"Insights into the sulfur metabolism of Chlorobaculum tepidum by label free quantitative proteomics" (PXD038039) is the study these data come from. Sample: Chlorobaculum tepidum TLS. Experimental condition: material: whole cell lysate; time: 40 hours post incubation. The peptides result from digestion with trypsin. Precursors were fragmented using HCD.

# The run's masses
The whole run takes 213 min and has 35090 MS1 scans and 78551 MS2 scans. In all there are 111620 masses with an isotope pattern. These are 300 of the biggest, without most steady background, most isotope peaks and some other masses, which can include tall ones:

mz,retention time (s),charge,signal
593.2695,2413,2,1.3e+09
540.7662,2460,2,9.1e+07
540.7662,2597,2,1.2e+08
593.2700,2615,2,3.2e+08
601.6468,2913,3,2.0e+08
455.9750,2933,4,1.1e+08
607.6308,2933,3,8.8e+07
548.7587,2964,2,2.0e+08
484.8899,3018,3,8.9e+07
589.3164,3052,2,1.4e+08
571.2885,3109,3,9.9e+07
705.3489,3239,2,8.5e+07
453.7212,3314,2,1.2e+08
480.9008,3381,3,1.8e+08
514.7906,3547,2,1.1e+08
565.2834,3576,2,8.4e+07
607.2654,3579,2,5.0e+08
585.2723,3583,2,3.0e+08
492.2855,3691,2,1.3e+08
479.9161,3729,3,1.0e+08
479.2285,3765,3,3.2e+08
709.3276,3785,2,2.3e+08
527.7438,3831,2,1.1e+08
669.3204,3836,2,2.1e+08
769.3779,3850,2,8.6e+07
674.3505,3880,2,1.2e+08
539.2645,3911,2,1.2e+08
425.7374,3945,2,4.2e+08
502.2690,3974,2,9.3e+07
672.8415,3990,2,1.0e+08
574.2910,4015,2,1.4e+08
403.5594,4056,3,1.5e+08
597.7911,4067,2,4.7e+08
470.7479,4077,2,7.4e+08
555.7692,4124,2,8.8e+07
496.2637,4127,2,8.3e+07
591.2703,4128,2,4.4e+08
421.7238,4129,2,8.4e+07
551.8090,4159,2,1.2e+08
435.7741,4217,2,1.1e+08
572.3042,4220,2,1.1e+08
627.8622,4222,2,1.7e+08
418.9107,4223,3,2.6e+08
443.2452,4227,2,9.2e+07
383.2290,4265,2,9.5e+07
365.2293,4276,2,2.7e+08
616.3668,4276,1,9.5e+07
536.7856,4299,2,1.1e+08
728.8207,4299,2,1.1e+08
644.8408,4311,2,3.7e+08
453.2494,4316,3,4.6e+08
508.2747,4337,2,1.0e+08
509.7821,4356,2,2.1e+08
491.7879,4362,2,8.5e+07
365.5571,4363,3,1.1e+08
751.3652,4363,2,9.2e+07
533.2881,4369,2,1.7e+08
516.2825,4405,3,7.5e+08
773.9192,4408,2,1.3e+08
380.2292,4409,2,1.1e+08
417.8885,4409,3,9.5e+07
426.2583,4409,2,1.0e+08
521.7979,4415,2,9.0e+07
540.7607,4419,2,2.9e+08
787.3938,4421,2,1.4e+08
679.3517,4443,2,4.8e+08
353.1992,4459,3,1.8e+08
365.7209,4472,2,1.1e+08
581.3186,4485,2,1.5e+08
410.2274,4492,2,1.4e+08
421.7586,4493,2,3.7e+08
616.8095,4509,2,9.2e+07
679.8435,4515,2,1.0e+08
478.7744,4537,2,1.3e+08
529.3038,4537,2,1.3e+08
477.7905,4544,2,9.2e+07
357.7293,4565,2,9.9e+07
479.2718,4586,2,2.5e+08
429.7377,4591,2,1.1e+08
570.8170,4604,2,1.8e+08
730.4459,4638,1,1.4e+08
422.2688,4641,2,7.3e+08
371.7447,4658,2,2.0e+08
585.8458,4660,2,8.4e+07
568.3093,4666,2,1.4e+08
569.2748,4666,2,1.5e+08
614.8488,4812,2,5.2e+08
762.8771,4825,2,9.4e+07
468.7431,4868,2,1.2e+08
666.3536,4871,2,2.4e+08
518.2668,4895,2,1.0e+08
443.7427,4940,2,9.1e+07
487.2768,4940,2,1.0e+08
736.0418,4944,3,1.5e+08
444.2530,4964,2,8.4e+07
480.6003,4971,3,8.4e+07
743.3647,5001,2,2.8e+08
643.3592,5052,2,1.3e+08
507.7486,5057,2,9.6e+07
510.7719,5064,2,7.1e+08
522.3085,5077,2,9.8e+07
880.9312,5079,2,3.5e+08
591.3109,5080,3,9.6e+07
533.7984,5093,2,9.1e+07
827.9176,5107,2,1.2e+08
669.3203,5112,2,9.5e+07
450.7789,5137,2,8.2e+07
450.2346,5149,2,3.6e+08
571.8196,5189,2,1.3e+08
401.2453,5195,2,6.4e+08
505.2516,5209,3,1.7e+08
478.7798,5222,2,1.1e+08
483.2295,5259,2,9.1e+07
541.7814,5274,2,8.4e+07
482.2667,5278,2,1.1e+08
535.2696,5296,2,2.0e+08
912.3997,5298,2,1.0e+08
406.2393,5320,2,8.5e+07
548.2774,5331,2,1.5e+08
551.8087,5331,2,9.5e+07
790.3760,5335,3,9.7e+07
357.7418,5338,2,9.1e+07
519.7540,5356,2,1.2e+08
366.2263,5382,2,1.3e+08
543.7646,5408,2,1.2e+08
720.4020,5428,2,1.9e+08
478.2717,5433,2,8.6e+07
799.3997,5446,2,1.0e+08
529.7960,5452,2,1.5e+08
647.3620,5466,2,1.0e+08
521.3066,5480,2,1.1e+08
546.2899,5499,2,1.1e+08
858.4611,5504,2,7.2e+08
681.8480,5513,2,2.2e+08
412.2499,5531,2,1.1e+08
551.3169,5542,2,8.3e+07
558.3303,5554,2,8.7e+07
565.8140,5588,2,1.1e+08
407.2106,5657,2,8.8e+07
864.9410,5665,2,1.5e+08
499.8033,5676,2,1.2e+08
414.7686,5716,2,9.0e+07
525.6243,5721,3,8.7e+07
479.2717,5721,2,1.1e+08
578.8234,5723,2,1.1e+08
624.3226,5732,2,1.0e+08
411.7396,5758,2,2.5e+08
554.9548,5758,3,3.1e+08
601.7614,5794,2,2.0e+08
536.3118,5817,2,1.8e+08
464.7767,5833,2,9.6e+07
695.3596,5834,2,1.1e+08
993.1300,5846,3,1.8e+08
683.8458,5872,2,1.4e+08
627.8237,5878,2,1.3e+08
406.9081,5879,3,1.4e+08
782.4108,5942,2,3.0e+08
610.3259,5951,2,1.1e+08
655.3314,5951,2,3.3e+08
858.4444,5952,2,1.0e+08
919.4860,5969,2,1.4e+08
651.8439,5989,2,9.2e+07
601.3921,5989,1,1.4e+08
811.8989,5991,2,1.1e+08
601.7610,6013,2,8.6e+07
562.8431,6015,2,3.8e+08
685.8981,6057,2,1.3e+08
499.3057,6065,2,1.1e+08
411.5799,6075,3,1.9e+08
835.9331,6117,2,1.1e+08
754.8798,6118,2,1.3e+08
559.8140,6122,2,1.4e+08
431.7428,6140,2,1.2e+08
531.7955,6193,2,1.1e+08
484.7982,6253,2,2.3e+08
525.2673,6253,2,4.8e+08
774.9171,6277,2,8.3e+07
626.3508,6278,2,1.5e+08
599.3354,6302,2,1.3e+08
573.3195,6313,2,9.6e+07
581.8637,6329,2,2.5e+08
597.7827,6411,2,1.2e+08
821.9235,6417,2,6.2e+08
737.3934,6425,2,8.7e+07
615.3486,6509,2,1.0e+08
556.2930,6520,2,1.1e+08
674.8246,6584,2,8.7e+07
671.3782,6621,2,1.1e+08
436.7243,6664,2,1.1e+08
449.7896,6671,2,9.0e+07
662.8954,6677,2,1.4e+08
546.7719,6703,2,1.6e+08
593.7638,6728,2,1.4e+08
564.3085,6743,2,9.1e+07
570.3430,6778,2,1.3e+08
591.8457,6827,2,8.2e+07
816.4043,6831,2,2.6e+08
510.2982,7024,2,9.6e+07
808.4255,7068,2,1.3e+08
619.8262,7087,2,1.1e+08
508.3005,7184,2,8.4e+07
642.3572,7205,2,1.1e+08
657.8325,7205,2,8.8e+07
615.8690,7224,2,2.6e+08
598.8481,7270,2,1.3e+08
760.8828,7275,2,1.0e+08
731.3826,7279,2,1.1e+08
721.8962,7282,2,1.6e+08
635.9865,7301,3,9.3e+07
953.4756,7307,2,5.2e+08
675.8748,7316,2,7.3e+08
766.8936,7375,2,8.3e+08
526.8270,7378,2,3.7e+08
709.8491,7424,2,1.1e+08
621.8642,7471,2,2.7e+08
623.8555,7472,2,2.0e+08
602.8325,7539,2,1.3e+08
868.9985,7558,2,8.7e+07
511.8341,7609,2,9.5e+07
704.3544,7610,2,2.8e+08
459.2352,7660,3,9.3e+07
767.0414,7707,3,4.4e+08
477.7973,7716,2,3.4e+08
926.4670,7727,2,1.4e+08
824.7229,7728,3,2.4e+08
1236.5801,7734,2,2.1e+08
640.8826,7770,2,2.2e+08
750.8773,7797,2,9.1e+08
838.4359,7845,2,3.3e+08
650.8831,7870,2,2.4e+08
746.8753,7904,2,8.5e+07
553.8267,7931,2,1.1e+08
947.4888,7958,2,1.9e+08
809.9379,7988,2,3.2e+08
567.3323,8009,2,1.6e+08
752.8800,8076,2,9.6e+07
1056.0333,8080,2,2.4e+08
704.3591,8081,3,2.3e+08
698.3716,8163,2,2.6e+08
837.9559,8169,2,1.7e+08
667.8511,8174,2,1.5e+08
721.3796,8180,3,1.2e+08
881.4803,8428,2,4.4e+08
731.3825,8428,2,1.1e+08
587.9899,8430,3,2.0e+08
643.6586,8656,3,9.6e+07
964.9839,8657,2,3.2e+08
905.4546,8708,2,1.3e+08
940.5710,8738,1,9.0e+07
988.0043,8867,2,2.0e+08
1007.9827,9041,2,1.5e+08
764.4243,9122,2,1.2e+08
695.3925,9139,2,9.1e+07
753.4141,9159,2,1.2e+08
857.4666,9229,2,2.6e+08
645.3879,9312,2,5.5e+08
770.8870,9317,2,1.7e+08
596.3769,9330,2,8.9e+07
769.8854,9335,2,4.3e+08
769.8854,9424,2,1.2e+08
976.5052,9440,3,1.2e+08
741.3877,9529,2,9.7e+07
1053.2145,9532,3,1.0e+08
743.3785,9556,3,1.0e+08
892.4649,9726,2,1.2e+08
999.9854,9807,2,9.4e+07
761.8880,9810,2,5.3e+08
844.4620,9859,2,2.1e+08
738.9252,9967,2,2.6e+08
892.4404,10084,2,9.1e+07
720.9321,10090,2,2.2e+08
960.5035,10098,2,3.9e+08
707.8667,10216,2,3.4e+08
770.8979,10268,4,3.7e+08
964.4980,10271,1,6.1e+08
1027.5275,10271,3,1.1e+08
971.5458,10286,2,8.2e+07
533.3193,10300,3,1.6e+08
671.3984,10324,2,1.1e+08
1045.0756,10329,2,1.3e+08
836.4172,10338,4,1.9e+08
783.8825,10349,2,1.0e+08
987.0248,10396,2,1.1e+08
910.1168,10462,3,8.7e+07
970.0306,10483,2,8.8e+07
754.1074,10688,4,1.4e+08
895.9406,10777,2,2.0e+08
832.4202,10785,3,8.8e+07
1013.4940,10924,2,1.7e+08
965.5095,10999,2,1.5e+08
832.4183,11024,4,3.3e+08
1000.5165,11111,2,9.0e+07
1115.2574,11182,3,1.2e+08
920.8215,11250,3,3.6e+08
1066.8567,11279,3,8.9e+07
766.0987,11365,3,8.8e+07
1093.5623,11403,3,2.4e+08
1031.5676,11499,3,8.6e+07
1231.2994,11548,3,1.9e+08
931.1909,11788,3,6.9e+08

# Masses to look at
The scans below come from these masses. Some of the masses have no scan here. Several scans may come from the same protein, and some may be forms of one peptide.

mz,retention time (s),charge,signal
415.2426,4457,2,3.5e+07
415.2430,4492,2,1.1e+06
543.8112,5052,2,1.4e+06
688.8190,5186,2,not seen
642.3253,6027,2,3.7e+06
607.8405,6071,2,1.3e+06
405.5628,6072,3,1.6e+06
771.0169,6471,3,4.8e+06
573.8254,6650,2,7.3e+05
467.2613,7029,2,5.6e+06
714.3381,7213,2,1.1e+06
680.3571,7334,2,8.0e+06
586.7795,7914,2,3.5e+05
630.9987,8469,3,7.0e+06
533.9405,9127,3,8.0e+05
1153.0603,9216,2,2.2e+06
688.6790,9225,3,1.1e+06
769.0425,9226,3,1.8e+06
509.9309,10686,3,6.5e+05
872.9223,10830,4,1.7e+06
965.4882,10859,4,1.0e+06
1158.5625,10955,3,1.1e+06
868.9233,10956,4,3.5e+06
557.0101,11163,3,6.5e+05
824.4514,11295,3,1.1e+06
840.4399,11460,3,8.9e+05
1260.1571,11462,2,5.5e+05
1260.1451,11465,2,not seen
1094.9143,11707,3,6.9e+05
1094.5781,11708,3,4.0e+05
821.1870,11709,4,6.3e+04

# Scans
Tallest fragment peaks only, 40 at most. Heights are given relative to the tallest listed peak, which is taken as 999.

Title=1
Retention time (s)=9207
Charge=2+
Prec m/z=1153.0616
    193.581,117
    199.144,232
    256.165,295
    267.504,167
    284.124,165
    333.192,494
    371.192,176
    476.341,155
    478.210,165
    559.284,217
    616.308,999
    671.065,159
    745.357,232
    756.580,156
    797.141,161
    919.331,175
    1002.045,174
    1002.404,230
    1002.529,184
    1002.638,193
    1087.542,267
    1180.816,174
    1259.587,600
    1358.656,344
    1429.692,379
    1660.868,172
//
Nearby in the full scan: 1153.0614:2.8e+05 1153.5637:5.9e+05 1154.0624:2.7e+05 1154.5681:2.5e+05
Suggested sequence: VVGVDGWYAVGDSAALEGPEWK, probability 90%
Source protein: Sulfide-quinone reductase (CT1087, Q8KDG3)
Fragment matches: 333.19 [y2 +WK] | 559.28 [y4 +PE] | 616.31 [y5 +G] | 745.36 [y6 +E] | 1087.54 [y10] | 1259.59 [y12 +GD] | 1358.66 [y13 +V] | 1429.69 [y14 +A] | 199.14 [b2 +VV] | 256.17 [b3 +G] | 284.12 [EGP internal] | 371.19 [VGVD internal] | 478.21 [GWYA internal]

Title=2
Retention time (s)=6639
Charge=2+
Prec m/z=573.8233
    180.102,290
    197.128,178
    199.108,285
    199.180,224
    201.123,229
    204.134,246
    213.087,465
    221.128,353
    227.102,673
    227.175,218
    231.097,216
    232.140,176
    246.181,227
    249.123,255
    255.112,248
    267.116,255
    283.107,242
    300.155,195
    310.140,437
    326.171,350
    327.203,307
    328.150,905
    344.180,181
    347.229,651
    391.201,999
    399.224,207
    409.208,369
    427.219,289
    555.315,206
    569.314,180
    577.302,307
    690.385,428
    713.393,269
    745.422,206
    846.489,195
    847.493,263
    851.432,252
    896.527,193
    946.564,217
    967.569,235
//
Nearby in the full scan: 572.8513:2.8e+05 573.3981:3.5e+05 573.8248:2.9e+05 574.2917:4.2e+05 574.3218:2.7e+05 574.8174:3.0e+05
Suggested sequence: ETLLLSVPM(ox)K, probability 99%
Source protein: DUF177 domain-containing protein (CT2111, Q8KAP5)
Fragment matches: 391.20 [y3 +PM(ox)K] | 577.30 [y5 +SV] | 690.39 [y6 +L] | 231.10 [b2 +ET] | 344.18 [b3 +L] | 327.20 [y3-CH4SO] | 213.09 [b2-H2O] | 326.17 [b3-H2O]

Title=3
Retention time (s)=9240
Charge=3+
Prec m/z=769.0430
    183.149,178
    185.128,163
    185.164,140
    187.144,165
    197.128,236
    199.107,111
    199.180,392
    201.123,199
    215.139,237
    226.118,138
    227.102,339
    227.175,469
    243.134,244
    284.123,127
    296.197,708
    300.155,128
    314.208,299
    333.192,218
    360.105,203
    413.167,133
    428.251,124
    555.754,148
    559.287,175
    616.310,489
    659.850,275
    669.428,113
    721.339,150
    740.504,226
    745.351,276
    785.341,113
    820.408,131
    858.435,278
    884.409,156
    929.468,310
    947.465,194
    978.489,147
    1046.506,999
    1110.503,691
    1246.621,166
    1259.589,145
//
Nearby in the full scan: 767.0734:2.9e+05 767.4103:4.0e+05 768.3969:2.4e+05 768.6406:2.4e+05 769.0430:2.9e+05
Same neutral mass as scan 1, in a different charge state. Shared peaks include scan 1's y2, y4, y5, y6 and y12.
Suggested sequence: VVGVDGWYAVGDSAALEGPEWK, probability 90%
Source protein: Sulfide-quinone reductase (CT1087, Q8KDG3)
Fragment matches: 333.19 [y2 +WK] | 559.29 [y4 +PE] | 616.31 [y5 +G] | 745.35 [y6 +E] | 858.44 [y7 +L] | 929.47 [y8 +A] | 1259.59 [y12] | 947.47 [b9] | 284.12 [EGP internal] | 300.16 [LEG internal] | 413.17 [EGPE internal]

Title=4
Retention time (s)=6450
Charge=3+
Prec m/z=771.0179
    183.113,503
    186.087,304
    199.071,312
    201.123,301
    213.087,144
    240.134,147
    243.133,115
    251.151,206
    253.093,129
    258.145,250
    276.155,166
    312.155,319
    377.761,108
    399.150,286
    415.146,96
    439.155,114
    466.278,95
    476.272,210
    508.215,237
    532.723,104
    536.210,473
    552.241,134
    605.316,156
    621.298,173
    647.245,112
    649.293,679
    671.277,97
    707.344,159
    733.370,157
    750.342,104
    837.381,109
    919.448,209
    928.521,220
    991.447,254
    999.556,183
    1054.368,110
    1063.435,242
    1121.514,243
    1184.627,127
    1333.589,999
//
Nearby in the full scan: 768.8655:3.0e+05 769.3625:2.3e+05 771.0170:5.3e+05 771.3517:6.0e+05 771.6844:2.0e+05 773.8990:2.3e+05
Suggested sequence: LSEPGEDHLPDSDWQESLEK, probability 90%
Source protein: DUF177 domain-containing protein (CT2111, Q8KAP5)
Fragment matches: 276.16 [y2 +EK] | 476.27 [y4 +SL] | 605.32 [y5 +E] | 733.37 [y6 +Q] | 919.45 [y7 +W] | 1121.51 [y9 +SD] | 1333.59 [y11 +PD] | 991.45 [y17++] | 201.12 [b2 +LS] | 258.15 [y2-H2O] | 183.11 [b2-H2O] | 312.16 [b3-H2O] | 213.09 [PD internal] | 243.13 [LE internal] | 251.15 [HL internal] | 253.09 [DH internal] | 399.15 [PGED internal] | 415.15 [PDSD internal] | 439.16 [GEDH internal] | 536.21 [PGEDH internal] | 649.29 [PGEDHL internal]

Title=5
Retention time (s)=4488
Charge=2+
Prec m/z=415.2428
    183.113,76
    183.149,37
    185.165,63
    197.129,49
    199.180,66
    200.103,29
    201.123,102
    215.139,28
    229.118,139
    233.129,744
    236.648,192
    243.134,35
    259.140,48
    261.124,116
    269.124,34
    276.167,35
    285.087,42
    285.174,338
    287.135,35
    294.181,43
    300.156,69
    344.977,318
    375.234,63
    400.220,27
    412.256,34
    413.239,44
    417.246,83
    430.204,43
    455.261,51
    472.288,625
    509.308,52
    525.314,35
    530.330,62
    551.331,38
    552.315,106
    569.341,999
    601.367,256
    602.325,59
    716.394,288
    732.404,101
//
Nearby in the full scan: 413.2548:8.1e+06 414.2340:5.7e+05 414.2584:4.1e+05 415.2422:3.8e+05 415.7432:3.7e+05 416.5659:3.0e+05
Suggested sequence: IDALIER, probability 50%; alternatively LDAILER, probability 50%
Leucine and isoleucine cannot be told apart here.
Source protein: Sulfide-quinone reductase (CT1087, Q8KDG3)
Fragment matches under the best match: 417.25 [y3 +IER] | 530.33 [y4 +L] | 601.37 [y5 +A] | 716.39 [y6 +D] | 229.12 [b2 +ID] | 300.16 [b3 +A] | 413.24 [b4 +L] | 287.14 [y2-NH3] | 400.22 [y3-NH3] | 201.12 [a2]

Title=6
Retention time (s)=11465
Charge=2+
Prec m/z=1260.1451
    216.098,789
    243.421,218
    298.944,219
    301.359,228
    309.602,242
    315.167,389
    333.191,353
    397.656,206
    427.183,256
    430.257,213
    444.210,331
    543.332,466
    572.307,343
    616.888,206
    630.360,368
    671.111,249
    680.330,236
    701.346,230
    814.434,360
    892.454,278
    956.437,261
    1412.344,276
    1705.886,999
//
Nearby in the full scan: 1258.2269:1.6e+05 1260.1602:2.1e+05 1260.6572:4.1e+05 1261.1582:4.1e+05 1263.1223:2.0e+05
Suggested sequence: TNVEVTGLPVFLDLEFDSPIWK, probability 90%
Source protein: Hydrogenase/sulfur reductase, beta subunit (hydB-1, Q8KB98)
Fragment matches: 333.19 [y2 +WK] | 543.33 [y4 +PI] | 630.36 [y5 +S] | 892.45 [y7 +FD] | 1705.89 [y14] | 216.10 [b2 +TN] | 315.17 [b3 +V] | 444.21 [b4 +E] | 701.35 [b7 +VTG] | 814.43 [b8 +L] | 427.18 [b4-NH3] | 572.31 [PVFLD internal]

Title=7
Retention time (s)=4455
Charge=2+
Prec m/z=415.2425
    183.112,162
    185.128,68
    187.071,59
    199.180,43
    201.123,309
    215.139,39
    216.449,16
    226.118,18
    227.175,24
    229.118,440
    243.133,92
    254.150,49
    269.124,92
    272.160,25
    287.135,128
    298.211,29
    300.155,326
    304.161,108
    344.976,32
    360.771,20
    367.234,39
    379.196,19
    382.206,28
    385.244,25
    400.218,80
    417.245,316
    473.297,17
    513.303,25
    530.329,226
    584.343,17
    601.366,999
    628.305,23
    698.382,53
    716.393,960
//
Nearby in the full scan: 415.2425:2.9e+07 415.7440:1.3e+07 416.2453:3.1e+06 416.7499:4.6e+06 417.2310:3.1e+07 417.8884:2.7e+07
Suggested sequence: IDALIER, probability 50%; alternatively LDAILER, probability 50%
Leucine and isoleucine cannot be told apart here.
Source protein: Sulfide-quinone reductase (CT1087, Q8KDG3)
Fragment matches under the best match: 304.16 [y2 +ER] | 417.25 [y3 +I] | 530.33 [y4 +L] | 601.37 [y5 +A] | 716.39 [y6 +D] | 229.12 [b2 +ID] | 300.16 [b3 +A] | 287.14 [y2-NH3] | 400.22 [y3-NH3] | 513.30 [y4-NH3] | 584.34 [y5-NH3] | 698.38 [y6-H2O] | 201.12 [a2] | 272.16 [a3] | 185.13 [AL internal] | 187.07 [DA internal] | 199.18 [LI-CO internal] | 215.14 [IE-CO internal] | 227.18 [LI internal] | 243.13 [IE internal] | 298.21 [ALI internal]

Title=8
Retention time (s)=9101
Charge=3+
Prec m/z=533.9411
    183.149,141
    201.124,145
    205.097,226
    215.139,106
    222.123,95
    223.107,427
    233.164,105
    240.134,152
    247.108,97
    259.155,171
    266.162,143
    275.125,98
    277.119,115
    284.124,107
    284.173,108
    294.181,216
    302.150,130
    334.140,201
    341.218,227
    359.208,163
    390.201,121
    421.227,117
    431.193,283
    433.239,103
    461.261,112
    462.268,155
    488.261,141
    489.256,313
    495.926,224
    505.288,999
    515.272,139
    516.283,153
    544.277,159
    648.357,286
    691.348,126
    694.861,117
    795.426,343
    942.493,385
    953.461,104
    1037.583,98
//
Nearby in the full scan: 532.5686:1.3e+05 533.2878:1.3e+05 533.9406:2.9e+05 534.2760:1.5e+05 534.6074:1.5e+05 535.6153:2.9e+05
Suggested sequence: GGPGFELFFNLHHK, probability 90%
Source protein: Sulfide-quinone reductase (CT1087, Q8KDG3)
Fragment matches: 284.17 [y2 +HK] | 421.23 [y3 +H] | 648.36 [y5 +NL] | 795.43 [y6 +F] | 942.49 [y7 +F] | 694.86 [y11++] | 495.93 [y12+++ +P] | 266.16 [y2-H2O]

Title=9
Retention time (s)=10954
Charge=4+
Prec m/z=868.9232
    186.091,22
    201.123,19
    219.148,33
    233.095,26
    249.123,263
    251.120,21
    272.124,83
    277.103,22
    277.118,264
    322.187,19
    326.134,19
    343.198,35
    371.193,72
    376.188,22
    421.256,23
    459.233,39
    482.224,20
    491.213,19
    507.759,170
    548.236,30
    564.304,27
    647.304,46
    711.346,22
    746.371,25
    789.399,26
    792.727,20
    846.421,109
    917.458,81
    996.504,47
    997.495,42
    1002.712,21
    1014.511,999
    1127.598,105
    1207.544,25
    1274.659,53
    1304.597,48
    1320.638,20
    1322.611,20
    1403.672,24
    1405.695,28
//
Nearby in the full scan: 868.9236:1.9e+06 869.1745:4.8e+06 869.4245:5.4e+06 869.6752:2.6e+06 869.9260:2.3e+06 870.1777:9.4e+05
Suggested sequence: FEVDGVVFEDGSKLESDLTMFIPAGSGHSVFR, probability 90%
Source protein: Sulfide-quinone reductase (CT1087, Q8KDG3)
Fragment matches: 322.19 [y2 +FR] | 421.26 [y3 +V] | 789.40 [y7] | 846.42 [y8 +G] | 917.46 [y9 +A] | 459.23 [y9++] | 1014.51 [y10 +P] | 507.76 [y10++] | 1127.60 [y11 +I] | 564.30 [y11++] | 1274.66 [y12 +F] | 1405.70 [y13 +M] | 277.12 [b2 +FE] | 376.19 [b3 +V] | 491.21 [b4 +D] | 548.24 [b5 +G] | 647.30 [b6 +V] | 746.37 [b7 +V] | 996.50 [y10-H2O] | 249.12 [a2] | 233.10 [TM internal] | 272.12 [VDG internal] | 371.19 [VDGV internal]

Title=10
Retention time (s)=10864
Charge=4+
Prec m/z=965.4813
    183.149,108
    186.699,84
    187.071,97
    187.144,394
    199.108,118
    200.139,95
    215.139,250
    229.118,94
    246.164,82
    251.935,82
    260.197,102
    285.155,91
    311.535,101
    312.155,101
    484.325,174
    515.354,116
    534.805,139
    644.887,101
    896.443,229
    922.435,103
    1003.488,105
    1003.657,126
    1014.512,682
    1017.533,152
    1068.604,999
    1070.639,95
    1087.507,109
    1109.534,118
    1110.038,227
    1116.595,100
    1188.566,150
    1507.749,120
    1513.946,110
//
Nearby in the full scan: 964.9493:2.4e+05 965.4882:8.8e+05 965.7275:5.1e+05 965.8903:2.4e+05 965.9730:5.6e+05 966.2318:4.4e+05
Suggested sequence: ITRFEVDGVVFEDGSKLESDLTM(ox)FIPAGSGHSVFR, probability 60%
Source protein: Sulfide-quinone reductase (CT1087, Q8KDG3), if the peptide is right
Fragment matches: 1014.51 [y10] | 215.14 [b2 +IT] | 1017.53 [b9] | 1116.60 [b10 +V] | 1507.75 [b13 +FED] | 187.14 [a2]

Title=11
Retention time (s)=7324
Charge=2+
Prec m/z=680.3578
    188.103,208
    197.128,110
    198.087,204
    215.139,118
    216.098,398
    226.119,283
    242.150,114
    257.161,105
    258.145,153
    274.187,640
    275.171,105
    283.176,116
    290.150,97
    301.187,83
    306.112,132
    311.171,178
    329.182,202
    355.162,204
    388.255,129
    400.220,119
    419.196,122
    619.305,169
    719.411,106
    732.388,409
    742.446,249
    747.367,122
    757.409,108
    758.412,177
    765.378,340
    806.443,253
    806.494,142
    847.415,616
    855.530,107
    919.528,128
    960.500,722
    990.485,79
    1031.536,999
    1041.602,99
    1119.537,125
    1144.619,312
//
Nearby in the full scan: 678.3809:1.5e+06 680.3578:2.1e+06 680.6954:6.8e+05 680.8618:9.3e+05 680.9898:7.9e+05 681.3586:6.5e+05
Suggested sequence: NTLALDLTEDVR, probability 99%
Source protein: DUF177 domain-containing protein (CT2111, Q8KAP5)
Fragment matches: 274.19 [y2 +VR] | 619.31 [y5 +TED] | 732.39 [y6 +L] | 847.42 [y7 +D] | 960.50 [y8 +L] | 1031.54 [y9 +A] | 1144.62 [y10 +L] | 216.10 [b2 +NT] | 329.18 [b3 +L] | 400.22 [b4 +A] | 257.16 [y2-NH3] | 198.09 [b2-H2O] | 311.17 [b3-H2O] | 188.10 [a2] | 301.19 [a3] | 197.13 [TL-H2O internal] | 215.14 [TL internal]
Apparently also in the isolation window: IGDKTYSPQEISAM(ox)ILQK (3+), giving 275.17 [y2] | 388.26 [y3] | 719.41 [y6] | 765.38 [b7] | 806.44 [y7] | 919.53 [y8] | 990.49 [b9] | 1119.54 [b10]

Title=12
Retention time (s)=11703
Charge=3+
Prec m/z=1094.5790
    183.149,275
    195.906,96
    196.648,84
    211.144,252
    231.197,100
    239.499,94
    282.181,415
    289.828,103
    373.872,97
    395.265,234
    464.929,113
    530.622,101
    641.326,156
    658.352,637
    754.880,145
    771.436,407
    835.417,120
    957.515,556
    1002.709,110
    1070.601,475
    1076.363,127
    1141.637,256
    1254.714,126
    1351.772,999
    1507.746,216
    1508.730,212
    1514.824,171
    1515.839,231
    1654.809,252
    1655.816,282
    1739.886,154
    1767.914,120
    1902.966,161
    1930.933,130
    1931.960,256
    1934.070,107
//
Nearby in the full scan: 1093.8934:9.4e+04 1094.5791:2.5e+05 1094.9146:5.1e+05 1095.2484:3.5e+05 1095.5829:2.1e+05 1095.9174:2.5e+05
Suggested sequence: GFEVEVVSDREFLFIYPIAIWIPVGTER, probability 90%
Source protein: Sulfide-quinone reductase (CT1087, Q8KDG3)
Fragment matches: 658.35 [y6] | 771.44 [y7 +I] | 957.52 [y8 +W] | 1070.60 [y9 +I] | 1141.64 [y10 +A] | 1254.71 [y11 +I] | 1351.77 [y12 +P] | 1514.82 [y13 +Y] | 1507.75 [b13] | 1654.81 [b14 +F] | 641.33 [y6-NH3] | 183.15 [PI-CO internal] | 211.14 [PI internal] | 282.18 [PIA internal] | 395.27 [PIAI internal] | 1515.84 [y13 isotope] | 1655.82 [b14 isotope]

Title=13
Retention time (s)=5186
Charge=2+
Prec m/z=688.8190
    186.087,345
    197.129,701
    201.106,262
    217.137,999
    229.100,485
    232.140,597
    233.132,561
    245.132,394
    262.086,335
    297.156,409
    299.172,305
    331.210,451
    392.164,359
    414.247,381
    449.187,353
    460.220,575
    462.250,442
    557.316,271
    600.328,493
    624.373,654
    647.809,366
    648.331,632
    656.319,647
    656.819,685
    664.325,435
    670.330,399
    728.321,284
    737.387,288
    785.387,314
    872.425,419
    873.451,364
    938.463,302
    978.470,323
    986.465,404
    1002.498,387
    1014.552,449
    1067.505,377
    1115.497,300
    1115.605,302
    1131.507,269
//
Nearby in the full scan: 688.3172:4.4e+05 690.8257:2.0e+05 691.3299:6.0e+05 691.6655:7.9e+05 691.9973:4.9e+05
Suggested sequence: no reliable match

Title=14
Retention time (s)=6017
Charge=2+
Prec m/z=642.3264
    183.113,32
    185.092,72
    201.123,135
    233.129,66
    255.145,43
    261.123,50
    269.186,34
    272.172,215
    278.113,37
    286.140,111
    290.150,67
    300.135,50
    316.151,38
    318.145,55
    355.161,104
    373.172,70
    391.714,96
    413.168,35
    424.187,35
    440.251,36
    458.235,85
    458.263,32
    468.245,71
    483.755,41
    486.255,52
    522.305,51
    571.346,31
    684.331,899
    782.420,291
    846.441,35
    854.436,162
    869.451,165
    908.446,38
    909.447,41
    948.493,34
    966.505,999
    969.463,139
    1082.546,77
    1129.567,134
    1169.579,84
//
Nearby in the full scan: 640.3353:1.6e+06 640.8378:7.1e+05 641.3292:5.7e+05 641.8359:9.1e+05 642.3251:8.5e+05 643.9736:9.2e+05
Suggested sequence: GPYPSPYYLAR, probability 99%
Source protein: Hydrogenase/sulfur reductase, beta subunit (hydB-1, Q8KB98)
Fragment matches: 522.31 [y4] | 782.42 [y6 +PY] | 391.71 [y6++] | 869.45 [y7 +S] | 966.51 [y8 +P] | 483.76 [y8++] | 1129.57 [y9 +Y] | 318.15 [b3 +GPY] | 948.49 [y8-H2O] | 300.14 [b3-H2O] | 290.15 [a3] | 185.09 [PS internal] | 233.13 [PY-CO internal] | 261.12 [PY internal] | 424.19 [PYY internal]

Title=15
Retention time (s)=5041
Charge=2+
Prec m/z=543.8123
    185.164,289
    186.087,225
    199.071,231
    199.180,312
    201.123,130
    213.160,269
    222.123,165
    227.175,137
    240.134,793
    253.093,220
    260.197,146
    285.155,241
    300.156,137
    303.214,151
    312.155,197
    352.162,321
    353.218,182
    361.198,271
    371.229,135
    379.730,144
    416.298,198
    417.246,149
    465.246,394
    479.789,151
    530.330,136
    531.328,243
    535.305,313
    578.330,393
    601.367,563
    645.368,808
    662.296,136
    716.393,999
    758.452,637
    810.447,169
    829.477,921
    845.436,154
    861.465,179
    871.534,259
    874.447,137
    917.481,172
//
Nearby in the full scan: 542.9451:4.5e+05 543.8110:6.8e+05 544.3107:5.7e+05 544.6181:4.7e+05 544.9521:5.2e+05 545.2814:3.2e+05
Suggested sequence: EKIDALIER, probability 99%
Source protein: Sulfide-quinone reductase (CT1087, Q8KDG3)
Fragment matches: 417.25 [y3 +IER] | 530.33 [y4 +L] | 601.37 [y5 +A] | 716.39 [y6 +D] | 829.48 [y7 +I] | 371.23 [b3 +EKI] | 240.13 [b2-H2O] | 353.22 [b3-H2O] | 300.16 [IDA internal]

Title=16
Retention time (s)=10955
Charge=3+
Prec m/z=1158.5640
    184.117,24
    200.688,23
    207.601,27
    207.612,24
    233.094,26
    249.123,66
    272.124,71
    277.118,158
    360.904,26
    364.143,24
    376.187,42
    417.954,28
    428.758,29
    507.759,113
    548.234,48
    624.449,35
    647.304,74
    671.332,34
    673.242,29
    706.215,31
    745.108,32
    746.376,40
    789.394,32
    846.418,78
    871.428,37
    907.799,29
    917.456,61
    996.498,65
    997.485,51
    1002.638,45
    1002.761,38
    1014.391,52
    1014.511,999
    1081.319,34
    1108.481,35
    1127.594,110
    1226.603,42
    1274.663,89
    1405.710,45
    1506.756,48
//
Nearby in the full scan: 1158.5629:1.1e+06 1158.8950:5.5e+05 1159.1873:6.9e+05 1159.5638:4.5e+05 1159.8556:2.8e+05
Suggested sequence: FEVDGVVFEDGSKLESDLTMFIPAGSGHSVFR with an M+1 precursor, probability 90%
Source protein: Sulfide-quinone reductase (CT1087, Q8KDG3)
Fragment matches: 789.39 [y7] | 846.42 [y8 +G] | 917.46 [y9 +A] | 1014.51 [y10 +P] | 507.76 [y10++] | 1127.59 [y11 +I] | 1274.66 [y12 +F] | 1405.71 [y13 +M] | 1506.76 [y14 +T] | 277.12 [b2 +FE] | 376.19 [b3 +V] | 548.23 [b5 +DG] | 647.30 [b6 +V] | 746.38 [b7 +V] | 996.50 [y10-H2O] | 997.49 [y10-NH3] | 249.12 [a2] | 233.09 [TM internal] | 272.12 [VDG internal]

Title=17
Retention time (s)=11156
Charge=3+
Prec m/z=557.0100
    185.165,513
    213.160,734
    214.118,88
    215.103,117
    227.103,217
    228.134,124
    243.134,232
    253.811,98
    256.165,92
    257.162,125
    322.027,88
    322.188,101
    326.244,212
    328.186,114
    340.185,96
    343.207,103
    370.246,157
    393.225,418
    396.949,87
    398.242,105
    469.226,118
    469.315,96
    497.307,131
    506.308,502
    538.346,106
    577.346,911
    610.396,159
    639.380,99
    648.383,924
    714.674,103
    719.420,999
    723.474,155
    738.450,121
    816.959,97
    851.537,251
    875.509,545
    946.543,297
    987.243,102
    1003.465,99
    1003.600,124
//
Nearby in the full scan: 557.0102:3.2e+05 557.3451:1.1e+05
Suggested sequence: VLILGGGIAGVAAAIAFR, probability 99%
Source protein: Sulfide-quinone reductase (CT1087, Q8KDG3)
Fragment matches: 322.19 [y2 +FR] | 393.23 [y3 +A] | 506.31 [y4 +I] | 577.35 [y5 +A] | 648.38 [y6 +A] | 719.42 [y7 +A] | 875.51 [y9 +GV] | 946.54 [y10 +A] | 213.16 [b2 +VL] | 326.24 [b3 +I] | 610.40 [b7] | 723.47 [b8 +I] | 851.54 [b10 +AG] | 185.17 [a2] | 214.12 [AAA internal] | 228.13 [LGG internal] | 256.17 [AAI internal]

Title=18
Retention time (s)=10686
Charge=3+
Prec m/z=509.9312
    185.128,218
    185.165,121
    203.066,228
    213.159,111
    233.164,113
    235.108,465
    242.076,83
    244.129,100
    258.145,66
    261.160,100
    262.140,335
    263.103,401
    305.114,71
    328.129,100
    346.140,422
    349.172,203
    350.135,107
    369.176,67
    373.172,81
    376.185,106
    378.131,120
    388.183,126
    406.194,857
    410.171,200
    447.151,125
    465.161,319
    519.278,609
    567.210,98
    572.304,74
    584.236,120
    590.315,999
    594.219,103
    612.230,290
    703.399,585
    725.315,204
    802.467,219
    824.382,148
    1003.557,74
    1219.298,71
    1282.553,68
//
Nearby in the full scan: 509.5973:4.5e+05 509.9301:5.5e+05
Suggested sequence: SDFDFLVIALGSDK with an M+1 precursor, probability 99%
Source protein: Sulfide-quinone reductase (CT1087, Q8KDG3)
Fragment matches: 262.14 [y2 +DK] | 349.17 [y3 +S] | 406.19 [y4 +G] | 519.28 [y5 +L] | 590.32 [y6 +A] | 703.40 [y7 +I] | 802.47 [y8 +V] | 203.07 [b2 +SD] | 350.14 [b3 +F] | 465.16 [b4 +D] | 612.23 [b5 +F] | 725.32 [b6 +L] | 824.38 [b7 +V] | 244.13 [y2-H2O] | 388.18 [y4-H2O] | 572.30 [y6-H2O] | 447.15 [b4-H2O] | 594.22 [b5-H2O] | 584.24 [a5] | 185.13 [IA internal] | 185.17 [LV-CO internal] | 213.16 [LV internal] | 233.16 [FL-CO internal] | 235.11 [DF-CO internal] | 258.15 [LGS internal] | 261.16 [FL internal] | 263.10 [DF internal] | 373.17 [LGSD internal] | 376.19 [DFL internal] | 378.13 [DFD internal] | 410.17 [FDF internal]

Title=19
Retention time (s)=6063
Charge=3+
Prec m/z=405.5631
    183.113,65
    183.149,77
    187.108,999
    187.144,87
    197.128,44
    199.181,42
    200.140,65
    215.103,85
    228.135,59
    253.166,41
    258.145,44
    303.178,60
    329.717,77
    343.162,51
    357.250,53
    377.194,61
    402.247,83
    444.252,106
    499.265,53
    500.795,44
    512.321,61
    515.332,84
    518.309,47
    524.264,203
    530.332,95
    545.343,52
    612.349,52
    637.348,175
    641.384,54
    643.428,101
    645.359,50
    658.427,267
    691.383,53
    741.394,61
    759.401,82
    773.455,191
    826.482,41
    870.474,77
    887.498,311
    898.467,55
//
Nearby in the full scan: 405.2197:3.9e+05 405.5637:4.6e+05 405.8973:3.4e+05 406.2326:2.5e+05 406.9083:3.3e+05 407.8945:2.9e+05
Suggested sequence: DVINDLRLEK, probability 99%
Source protein: Hydrogenase/sulfur reductase, beta subunit (hydB-1, Q8KB98)
Fragment matches: 545.34 [y4] | 658.43 [y5 +L] | 329.72 [y5++] | 773.46 [y6 +D] | 887.50 [y7 +N] | 444.25 [y7++] | 500.80 [y8++ +I] | 215.10 [b2 +DV] | 258.15 [y2-H2O] | 870.47 [y7-NH3] | 187.11 [a2] | 200.14 [IN-CO internal] | 228.14 [IN internal] | 343.16 [IND internal] | 499.27 [NDLR internal] | 512.32 [LRLE internal]

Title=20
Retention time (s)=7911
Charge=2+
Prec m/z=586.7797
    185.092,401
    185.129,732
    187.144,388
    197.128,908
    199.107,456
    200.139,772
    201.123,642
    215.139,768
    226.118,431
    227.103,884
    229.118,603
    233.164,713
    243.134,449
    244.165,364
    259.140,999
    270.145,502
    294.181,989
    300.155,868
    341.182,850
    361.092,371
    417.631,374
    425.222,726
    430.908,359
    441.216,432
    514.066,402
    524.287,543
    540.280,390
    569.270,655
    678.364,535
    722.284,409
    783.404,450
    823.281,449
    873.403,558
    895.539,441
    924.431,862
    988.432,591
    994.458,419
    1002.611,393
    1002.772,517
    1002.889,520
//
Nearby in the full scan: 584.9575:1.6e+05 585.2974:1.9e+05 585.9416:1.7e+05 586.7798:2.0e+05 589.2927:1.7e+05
Suggested sequence: ALDMM(ox)AVMFK, probability 70%; alternatively ALDM(ox)MAVMFK, probability 15%; alternatively ALDMMAVM(ox)FK, probability 10%
Too few site-determining ions to place the modification firmly.
Source protein: Sulfide-quinone reductase (CT1087, Q8KDG3)
Fragment matches under the best match: 294.18 [y2 +FK] | 425.22 [y3 +M] | 524.29 [y4 +V] | 873.40 [y7 +MM(ox)A] | 988.43 [y8 +D] | 185.13 [b2 +AL] | 300.16 [b3 +D] | 678.36 [y6-CH4SO] | 924.43 [y8-CH4SO]

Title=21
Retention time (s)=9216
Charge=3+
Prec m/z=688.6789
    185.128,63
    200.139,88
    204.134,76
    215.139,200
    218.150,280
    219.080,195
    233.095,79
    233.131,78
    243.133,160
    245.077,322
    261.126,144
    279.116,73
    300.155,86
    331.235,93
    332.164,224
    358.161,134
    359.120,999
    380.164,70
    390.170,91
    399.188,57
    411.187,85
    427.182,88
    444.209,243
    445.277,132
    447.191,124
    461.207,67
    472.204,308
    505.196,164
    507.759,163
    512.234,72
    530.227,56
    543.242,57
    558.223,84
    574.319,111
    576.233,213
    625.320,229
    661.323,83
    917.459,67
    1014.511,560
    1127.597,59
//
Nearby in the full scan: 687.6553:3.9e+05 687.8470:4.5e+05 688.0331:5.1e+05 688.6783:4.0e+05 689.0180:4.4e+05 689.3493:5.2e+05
Against scan 9, this peptide measures about 1408.65 Da lighter. The peaks in common include that scan's y9, y10, y10++ and y11.
Suggested sequence: LESDLTMFIPAGSGHSVFR, probability 60%
Source protein: Sulfide-quinone reductase (CT1087, Q8KDG3), if the peptide is right
Fragment matches: 917.46 [y9] | 1014.51 [y10 +P] | 507.76 [y10++] | 1127.60 [y11 +I] | 243.13 [b2 +LE] | 427.18 [b4-H2O] | 215.14 [a2] | 380.16 [TMF internal] | 461.21 [DLTM internal]

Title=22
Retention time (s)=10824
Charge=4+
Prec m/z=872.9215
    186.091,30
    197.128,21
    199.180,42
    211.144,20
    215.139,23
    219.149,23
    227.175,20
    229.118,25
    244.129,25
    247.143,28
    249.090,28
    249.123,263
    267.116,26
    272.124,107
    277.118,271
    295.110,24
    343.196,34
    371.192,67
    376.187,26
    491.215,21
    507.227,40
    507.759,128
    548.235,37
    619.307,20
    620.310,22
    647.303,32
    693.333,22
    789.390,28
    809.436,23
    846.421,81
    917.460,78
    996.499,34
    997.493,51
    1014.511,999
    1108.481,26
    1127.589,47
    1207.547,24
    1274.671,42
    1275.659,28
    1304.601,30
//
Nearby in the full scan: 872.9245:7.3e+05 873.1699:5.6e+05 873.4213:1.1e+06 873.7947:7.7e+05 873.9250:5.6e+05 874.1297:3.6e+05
Relative to scan 9, this peptide measures about 15.99 Da heavier. Shared peaks include that scan's b5, b6, y8, y9, y10, y10++, y11 and y12.
Suggested sequence: FEVDGVVFEDGSKLESDLTM(ox)FIPAGSGHSVFR, probability 90%
Source protein: Sulfide-quinone reductase (CT1087, Q8KDG3)
Fragment matches: 846.42 [y8] | 917.46 [y9 +A] | 1014.51 [y10 +P] | 507.76 [y10++] | 1127.59 [y11 +I] | 1274.67 [y12 +F] | 277.12 [b2 +FE] | 376.19 [b3 +V] | 491.22 [b4 +D] | 548.24 [b5 +G] | 647.30 [b6 +V] | 996.50 [y10-H2O] | 997.49 [y10-NH3] | 249.12 [a2] | 619.31 [a6] | 197.13 [LT-H2O internal] | 211.14 [IP internal] | 215.14 [LT internal] | 219.15 [VF-CO internal] | 229.12 [EV internal] | 247.14 [VF internal] | 249.09 [TM(ox) internal] | 267.12 [M(ox)F-CO internal] | 272.12 [VDG internal] | 295.11 [M(ox)F internal] | 371.19 [VDGV internal] | 507.23 [PAGSGH internal]

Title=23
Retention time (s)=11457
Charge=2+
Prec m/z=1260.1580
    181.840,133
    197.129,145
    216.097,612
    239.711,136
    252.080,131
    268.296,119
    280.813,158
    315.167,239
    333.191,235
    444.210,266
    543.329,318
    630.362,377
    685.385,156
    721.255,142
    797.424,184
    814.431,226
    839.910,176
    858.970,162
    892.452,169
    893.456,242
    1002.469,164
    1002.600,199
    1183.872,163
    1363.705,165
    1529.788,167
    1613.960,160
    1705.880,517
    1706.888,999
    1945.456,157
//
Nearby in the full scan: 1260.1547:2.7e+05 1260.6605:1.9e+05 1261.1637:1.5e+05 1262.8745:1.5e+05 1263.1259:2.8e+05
The same precursor as scan 6 and at about the same time. Recurring here: scan 6's b3, b4, b8, y2, y4, y5, y7 and y14.
Suggested sequence: TNVEVTGLPVFLDLEFDSPIWK, probability 90%
Source protein: Hydrogenase/sulfur reductase, beta subunit (hydB-1, Q8KB98)
Fragment matches: 333.19 [y2 +WK] | 543.33 [y4 +PI] | 630.36 [y5 +S] | 892.45 [y7 +FD] | 1705.88 [y14] | 216.10 [b2 +TN] | 315.17 [b3 +V] | 444.21 [b4 +E] | 814.43 [b8] | 197.13 [PV internal] | 1706.89 [y14 isotope]

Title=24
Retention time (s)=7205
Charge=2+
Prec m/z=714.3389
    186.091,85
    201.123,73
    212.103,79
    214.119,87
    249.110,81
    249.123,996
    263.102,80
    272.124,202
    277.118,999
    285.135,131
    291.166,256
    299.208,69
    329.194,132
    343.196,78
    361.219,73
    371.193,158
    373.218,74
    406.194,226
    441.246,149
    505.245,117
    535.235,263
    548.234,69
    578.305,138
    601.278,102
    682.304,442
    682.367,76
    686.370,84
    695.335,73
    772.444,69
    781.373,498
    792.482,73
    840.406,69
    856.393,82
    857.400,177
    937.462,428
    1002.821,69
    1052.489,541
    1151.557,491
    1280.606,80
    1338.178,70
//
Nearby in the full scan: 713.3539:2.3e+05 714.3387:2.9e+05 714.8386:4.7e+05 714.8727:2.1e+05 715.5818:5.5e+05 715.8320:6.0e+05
Suggested sequence: FEVDGVVFEDGSK, probability 99%
Source protein: Sulfide-quinone reductase (CT1087, Q8KDG3)
Fragment matches: 291.17 [y3 +GSK] | 406.19 [y4 +D] | 535.24 [y5 +E] | 682.30 [y6 +F] | 781.37 [y7 +V] | 937.46 [y9 +GV] | 1052.49 [y10 +D] | 1151.56 [y11 +V] | 1280.61 [y12 +E] | 277.12 [b2 +FE] | 548.23 [b5 +VDG] | 249.12 [a2] | 272.12 [VDG internal] | 371.19 [VDGV internal]

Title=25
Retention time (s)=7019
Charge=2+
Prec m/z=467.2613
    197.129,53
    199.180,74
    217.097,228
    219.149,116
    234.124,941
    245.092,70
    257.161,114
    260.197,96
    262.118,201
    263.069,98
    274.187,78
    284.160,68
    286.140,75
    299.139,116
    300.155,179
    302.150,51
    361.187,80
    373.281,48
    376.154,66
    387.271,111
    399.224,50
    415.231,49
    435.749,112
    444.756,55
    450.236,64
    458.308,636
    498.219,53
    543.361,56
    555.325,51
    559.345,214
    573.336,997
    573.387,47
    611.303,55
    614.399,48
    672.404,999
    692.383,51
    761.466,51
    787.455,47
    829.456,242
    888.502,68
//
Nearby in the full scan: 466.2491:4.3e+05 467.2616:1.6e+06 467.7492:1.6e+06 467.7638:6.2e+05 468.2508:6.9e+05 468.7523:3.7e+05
Suggested sequence: NFVDALVR, probability 99%
Source protein: Hydrogenase/sulfur reductase, beta subunit (hydB-1, Q8KB98)
Fragment matches: 274.19 [y2 +VR] | 387.27 [y3 +L] | 458.31 [y4 +A] | 573.34 [y5 +D] | 672.40 [y6 +V] | 262.12 [b2 +NF] | 361.19 [b3 +V] | 257.16 [y2-NH3] | 555.33 [y5-H2O] | 245.09 [b2-NH3] | 234.12 [a2] | 286.14 [VDA internal] | 300.16 [DAL internal] | 399.22 [VDAL internal]
Apparently also in the isolation window: M(ox)DIADLLK (2+), giving 260.20 [y2] | 263.07 [b2] | 373.28 [y3] | 376.15 [b3] | 559.35 [y5] | 787.46 [y7]

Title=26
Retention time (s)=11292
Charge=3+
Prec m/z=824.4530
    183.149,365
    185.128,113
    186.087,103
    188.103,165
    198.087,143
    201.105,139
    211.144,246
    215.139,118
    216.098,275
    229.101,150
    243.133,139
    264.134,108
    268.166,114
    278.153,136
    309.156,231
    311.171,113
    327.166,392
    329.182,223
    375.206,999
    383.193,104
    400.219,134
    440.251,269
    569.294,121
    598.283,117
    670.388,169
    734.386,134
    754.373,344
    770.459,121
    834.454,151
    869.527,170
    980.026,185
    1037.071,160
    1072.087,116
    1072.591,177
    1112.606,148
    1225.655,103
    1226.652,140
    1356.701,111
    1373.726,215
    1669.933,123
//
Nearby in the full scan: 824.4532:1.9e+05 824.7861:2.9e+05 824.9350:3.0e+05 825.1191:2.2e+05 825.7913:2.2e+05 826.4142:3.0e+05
Against scan 11, this peptide measures about 1111.64 Da heavier. Shared peaks include that scan's b2, b3 and b4.
Suggested sequence: NTLALDLTEDVRETLLLSVPMK, probability 90%
Source protein: DUF177 domain-containing protein (CT2111, Q8KAP5)
Fragment matches: 278.15 [y2 +MK] | 375.21 [y3 +P] | 980.03 [y17++] | 1072.09 [y19++ +AL] | 216.10 [b2 +NT] | 329.18 [b3 +L] | 400.22 [b4 +A] | 198.09 [b2-H2O] | 311.17 [b3-H2O] | 383.19 [b4-NH3] | 188.10 [a2] | 1072.59 [y19++ isotope]

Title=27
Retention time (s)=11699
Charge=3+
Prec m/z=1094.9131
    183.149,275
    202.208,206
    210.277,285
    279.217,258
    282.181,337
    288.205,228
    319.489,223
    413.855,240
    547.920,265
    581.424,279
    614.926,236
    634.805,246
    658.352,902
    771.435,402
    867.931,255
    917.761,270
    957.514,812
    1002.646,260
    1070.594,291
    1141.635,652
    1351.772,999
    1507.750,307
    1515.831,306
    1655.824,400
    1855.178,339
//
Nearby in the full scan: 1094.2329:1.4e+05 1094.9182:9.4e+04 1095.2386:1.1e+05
Suggested sequence: GFEVEVVSDREFLFIYPIAIWIPVGTER with an M+1 precursor, probability 90%
Source protein: Sulfide-quinone reductase (CT1087, Q8KDG3)
Fragment matches: 658.35 [y6] | 771.44 [y7 +I] | 957.51 [y8 +W] | 1070.59 [y9 +I] | 1141.64 [y10 +A] | 1351.77 [y12 +PI] | 1507.75 [b13] | 282.18 [PIA internal]

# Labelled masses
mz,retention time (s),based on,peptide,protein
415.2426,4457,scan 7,IDALIER (I or L uncertain),Sulfide-quinone reductase (Q8KDG3)
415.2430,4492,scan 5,IDALIER (I or L uncertain),Sulfide-quinone reductase (Q8KDG3)
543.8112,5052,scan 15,EKIDALIER,Sulfide-quinone reductase (Q8KDG3)
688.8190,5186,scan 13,unknown,-
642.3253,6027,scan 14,GPYPSPYYLAR,hydB-1
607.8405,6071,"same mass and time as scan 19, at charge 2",DVINDLRLEK,hydB-1
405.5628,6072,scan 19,DVINDLRLEK,hydB-1
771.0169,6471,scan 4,LSEPGEDHLPDSDWQESLEK,DUF177 domain-containing protein (Q8KAP5)
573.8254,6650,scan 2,ETLLLSVPM(ox)K,DUF177 domain-containing protein (Q8KAP5)
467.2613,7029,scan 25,NFVDALVR,hydB-1
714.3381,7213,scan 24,FEVDGVVFEDGSK,Sulfide-quinone reductase (Q8KDG3)
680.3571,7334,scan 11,NTLALDLTEDVR,DUF177 domain-containing protein (Q8KAP5)
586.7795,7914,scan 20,ALDMM(ox)AVMFK (site uncertain),Sulfide-quinone reductase (Q8KDG3)
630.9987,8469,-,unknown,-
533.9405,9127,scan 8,GGPGFELFFNLHHK,Sulfide-quinone reductase (Q8KDG3)
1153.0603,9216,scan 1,VVGVDGWYAVGDSAALEGPEWK,Sulfide-quinone reductase (Q8KDG3)
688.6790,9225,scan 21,LESDLTMFIPAGSGHSVFR (uncertain),"Sulfide-quinone reductase (Q8KDG3), if the peptide is right"
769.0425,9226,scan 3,VVGVDGWYAVGDSAALEGPEWK,Sulfide-quinone reductase (Q8KDG3)
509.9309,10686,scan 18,SDFDFLVIALGSDK with an M+1 precursor,Sulfide-quinone reductase (Q8KDG3)
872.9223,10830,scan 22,FEVDGVVFEDGSKLESDLTM(ox)FIPAGSGHSVFR,Sulfide-quinone reductase (Q8KDG3)
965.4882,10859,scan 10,ITRFEVDGVVFEDGSKLESDLTM(ox)FIPAGSGHSVFR (uncertain),"Sulfide-quinone reductase (Q8KDG3), if the peptide is right"
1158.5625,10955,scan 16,FEVDGVVFEDGSKLESDLTMFIPAGSGHSVFR with an M+1 precursor,Sulfide-quinone reductase (Q8KDG3)
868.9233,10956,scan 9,FEVDGVVFEDGSKLESDLTMFIPAGSGHSVFR,Sulfide-quinone reductase (Q8KDG3)
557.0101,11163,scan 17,VLILGGGIAGVAAAIAFR,Sulfide-quinone reductase (Q8KDG3)
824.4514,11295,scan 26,NTLALDLTEDVRETLLLSVPMK,DUF177 domain-containing protein (Q8KAP5)
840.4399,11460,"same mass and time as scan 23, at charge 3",TNVEVTGLPVFLDLEFDSPIWK,hydB-1
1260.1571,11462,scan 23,TNVEVTGLPVFLDLEFDSPIWK,hydB-1
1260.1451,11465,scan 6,TNVEVTGLPVFLDLEFDSPIWK,hydB-1
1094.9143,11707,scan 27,GFEVEVVSDREFLFIYPIAIWIPVGTER with an M+1 precursor,Sulfide-quinone reductase (Q8KDG3)
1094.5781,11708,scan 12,GFEVEVVSDREFLFIYPIAIWIPVGTER,Sulfide-quinone reductase (Q8KDG3)
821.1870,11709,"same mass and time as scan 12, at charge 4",GFEVEVVSDREFLFIYPIAIWIPVGTER,Sulfide-quinone reductase (Q8KDG3)

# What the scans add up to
- Scans 1, 3, 5, 7, 8, 9, 12, 15, 16, 17, 18, 20, 22, 24 and 27: 10 peptides of Sulfide-quinone reductase (CT1087, Q8KDG3). These scans cover residues 4-21, 24-51, 94-107, 131-139, 160-173, 202-211, 226-257 and 277-298 of its 390 residues. Scans 10 and 21 may belong here too.
- Scans 2, 4, 11 and 26: 4 peptides of DUF177 domain-containing protein (CT2111, Q8KAP5). These scans cover residues 115-136 and 153-172 of its 178 residues.
- Scans 6, 14, 19, 23 and 25: 4 peptides of Hydrogenase/sulfur reductase, beta subunit (hydB-1, Q8KB98). These scans cover residues 13-20, 117-127, 211-232 and 336-345 of its 359 residues.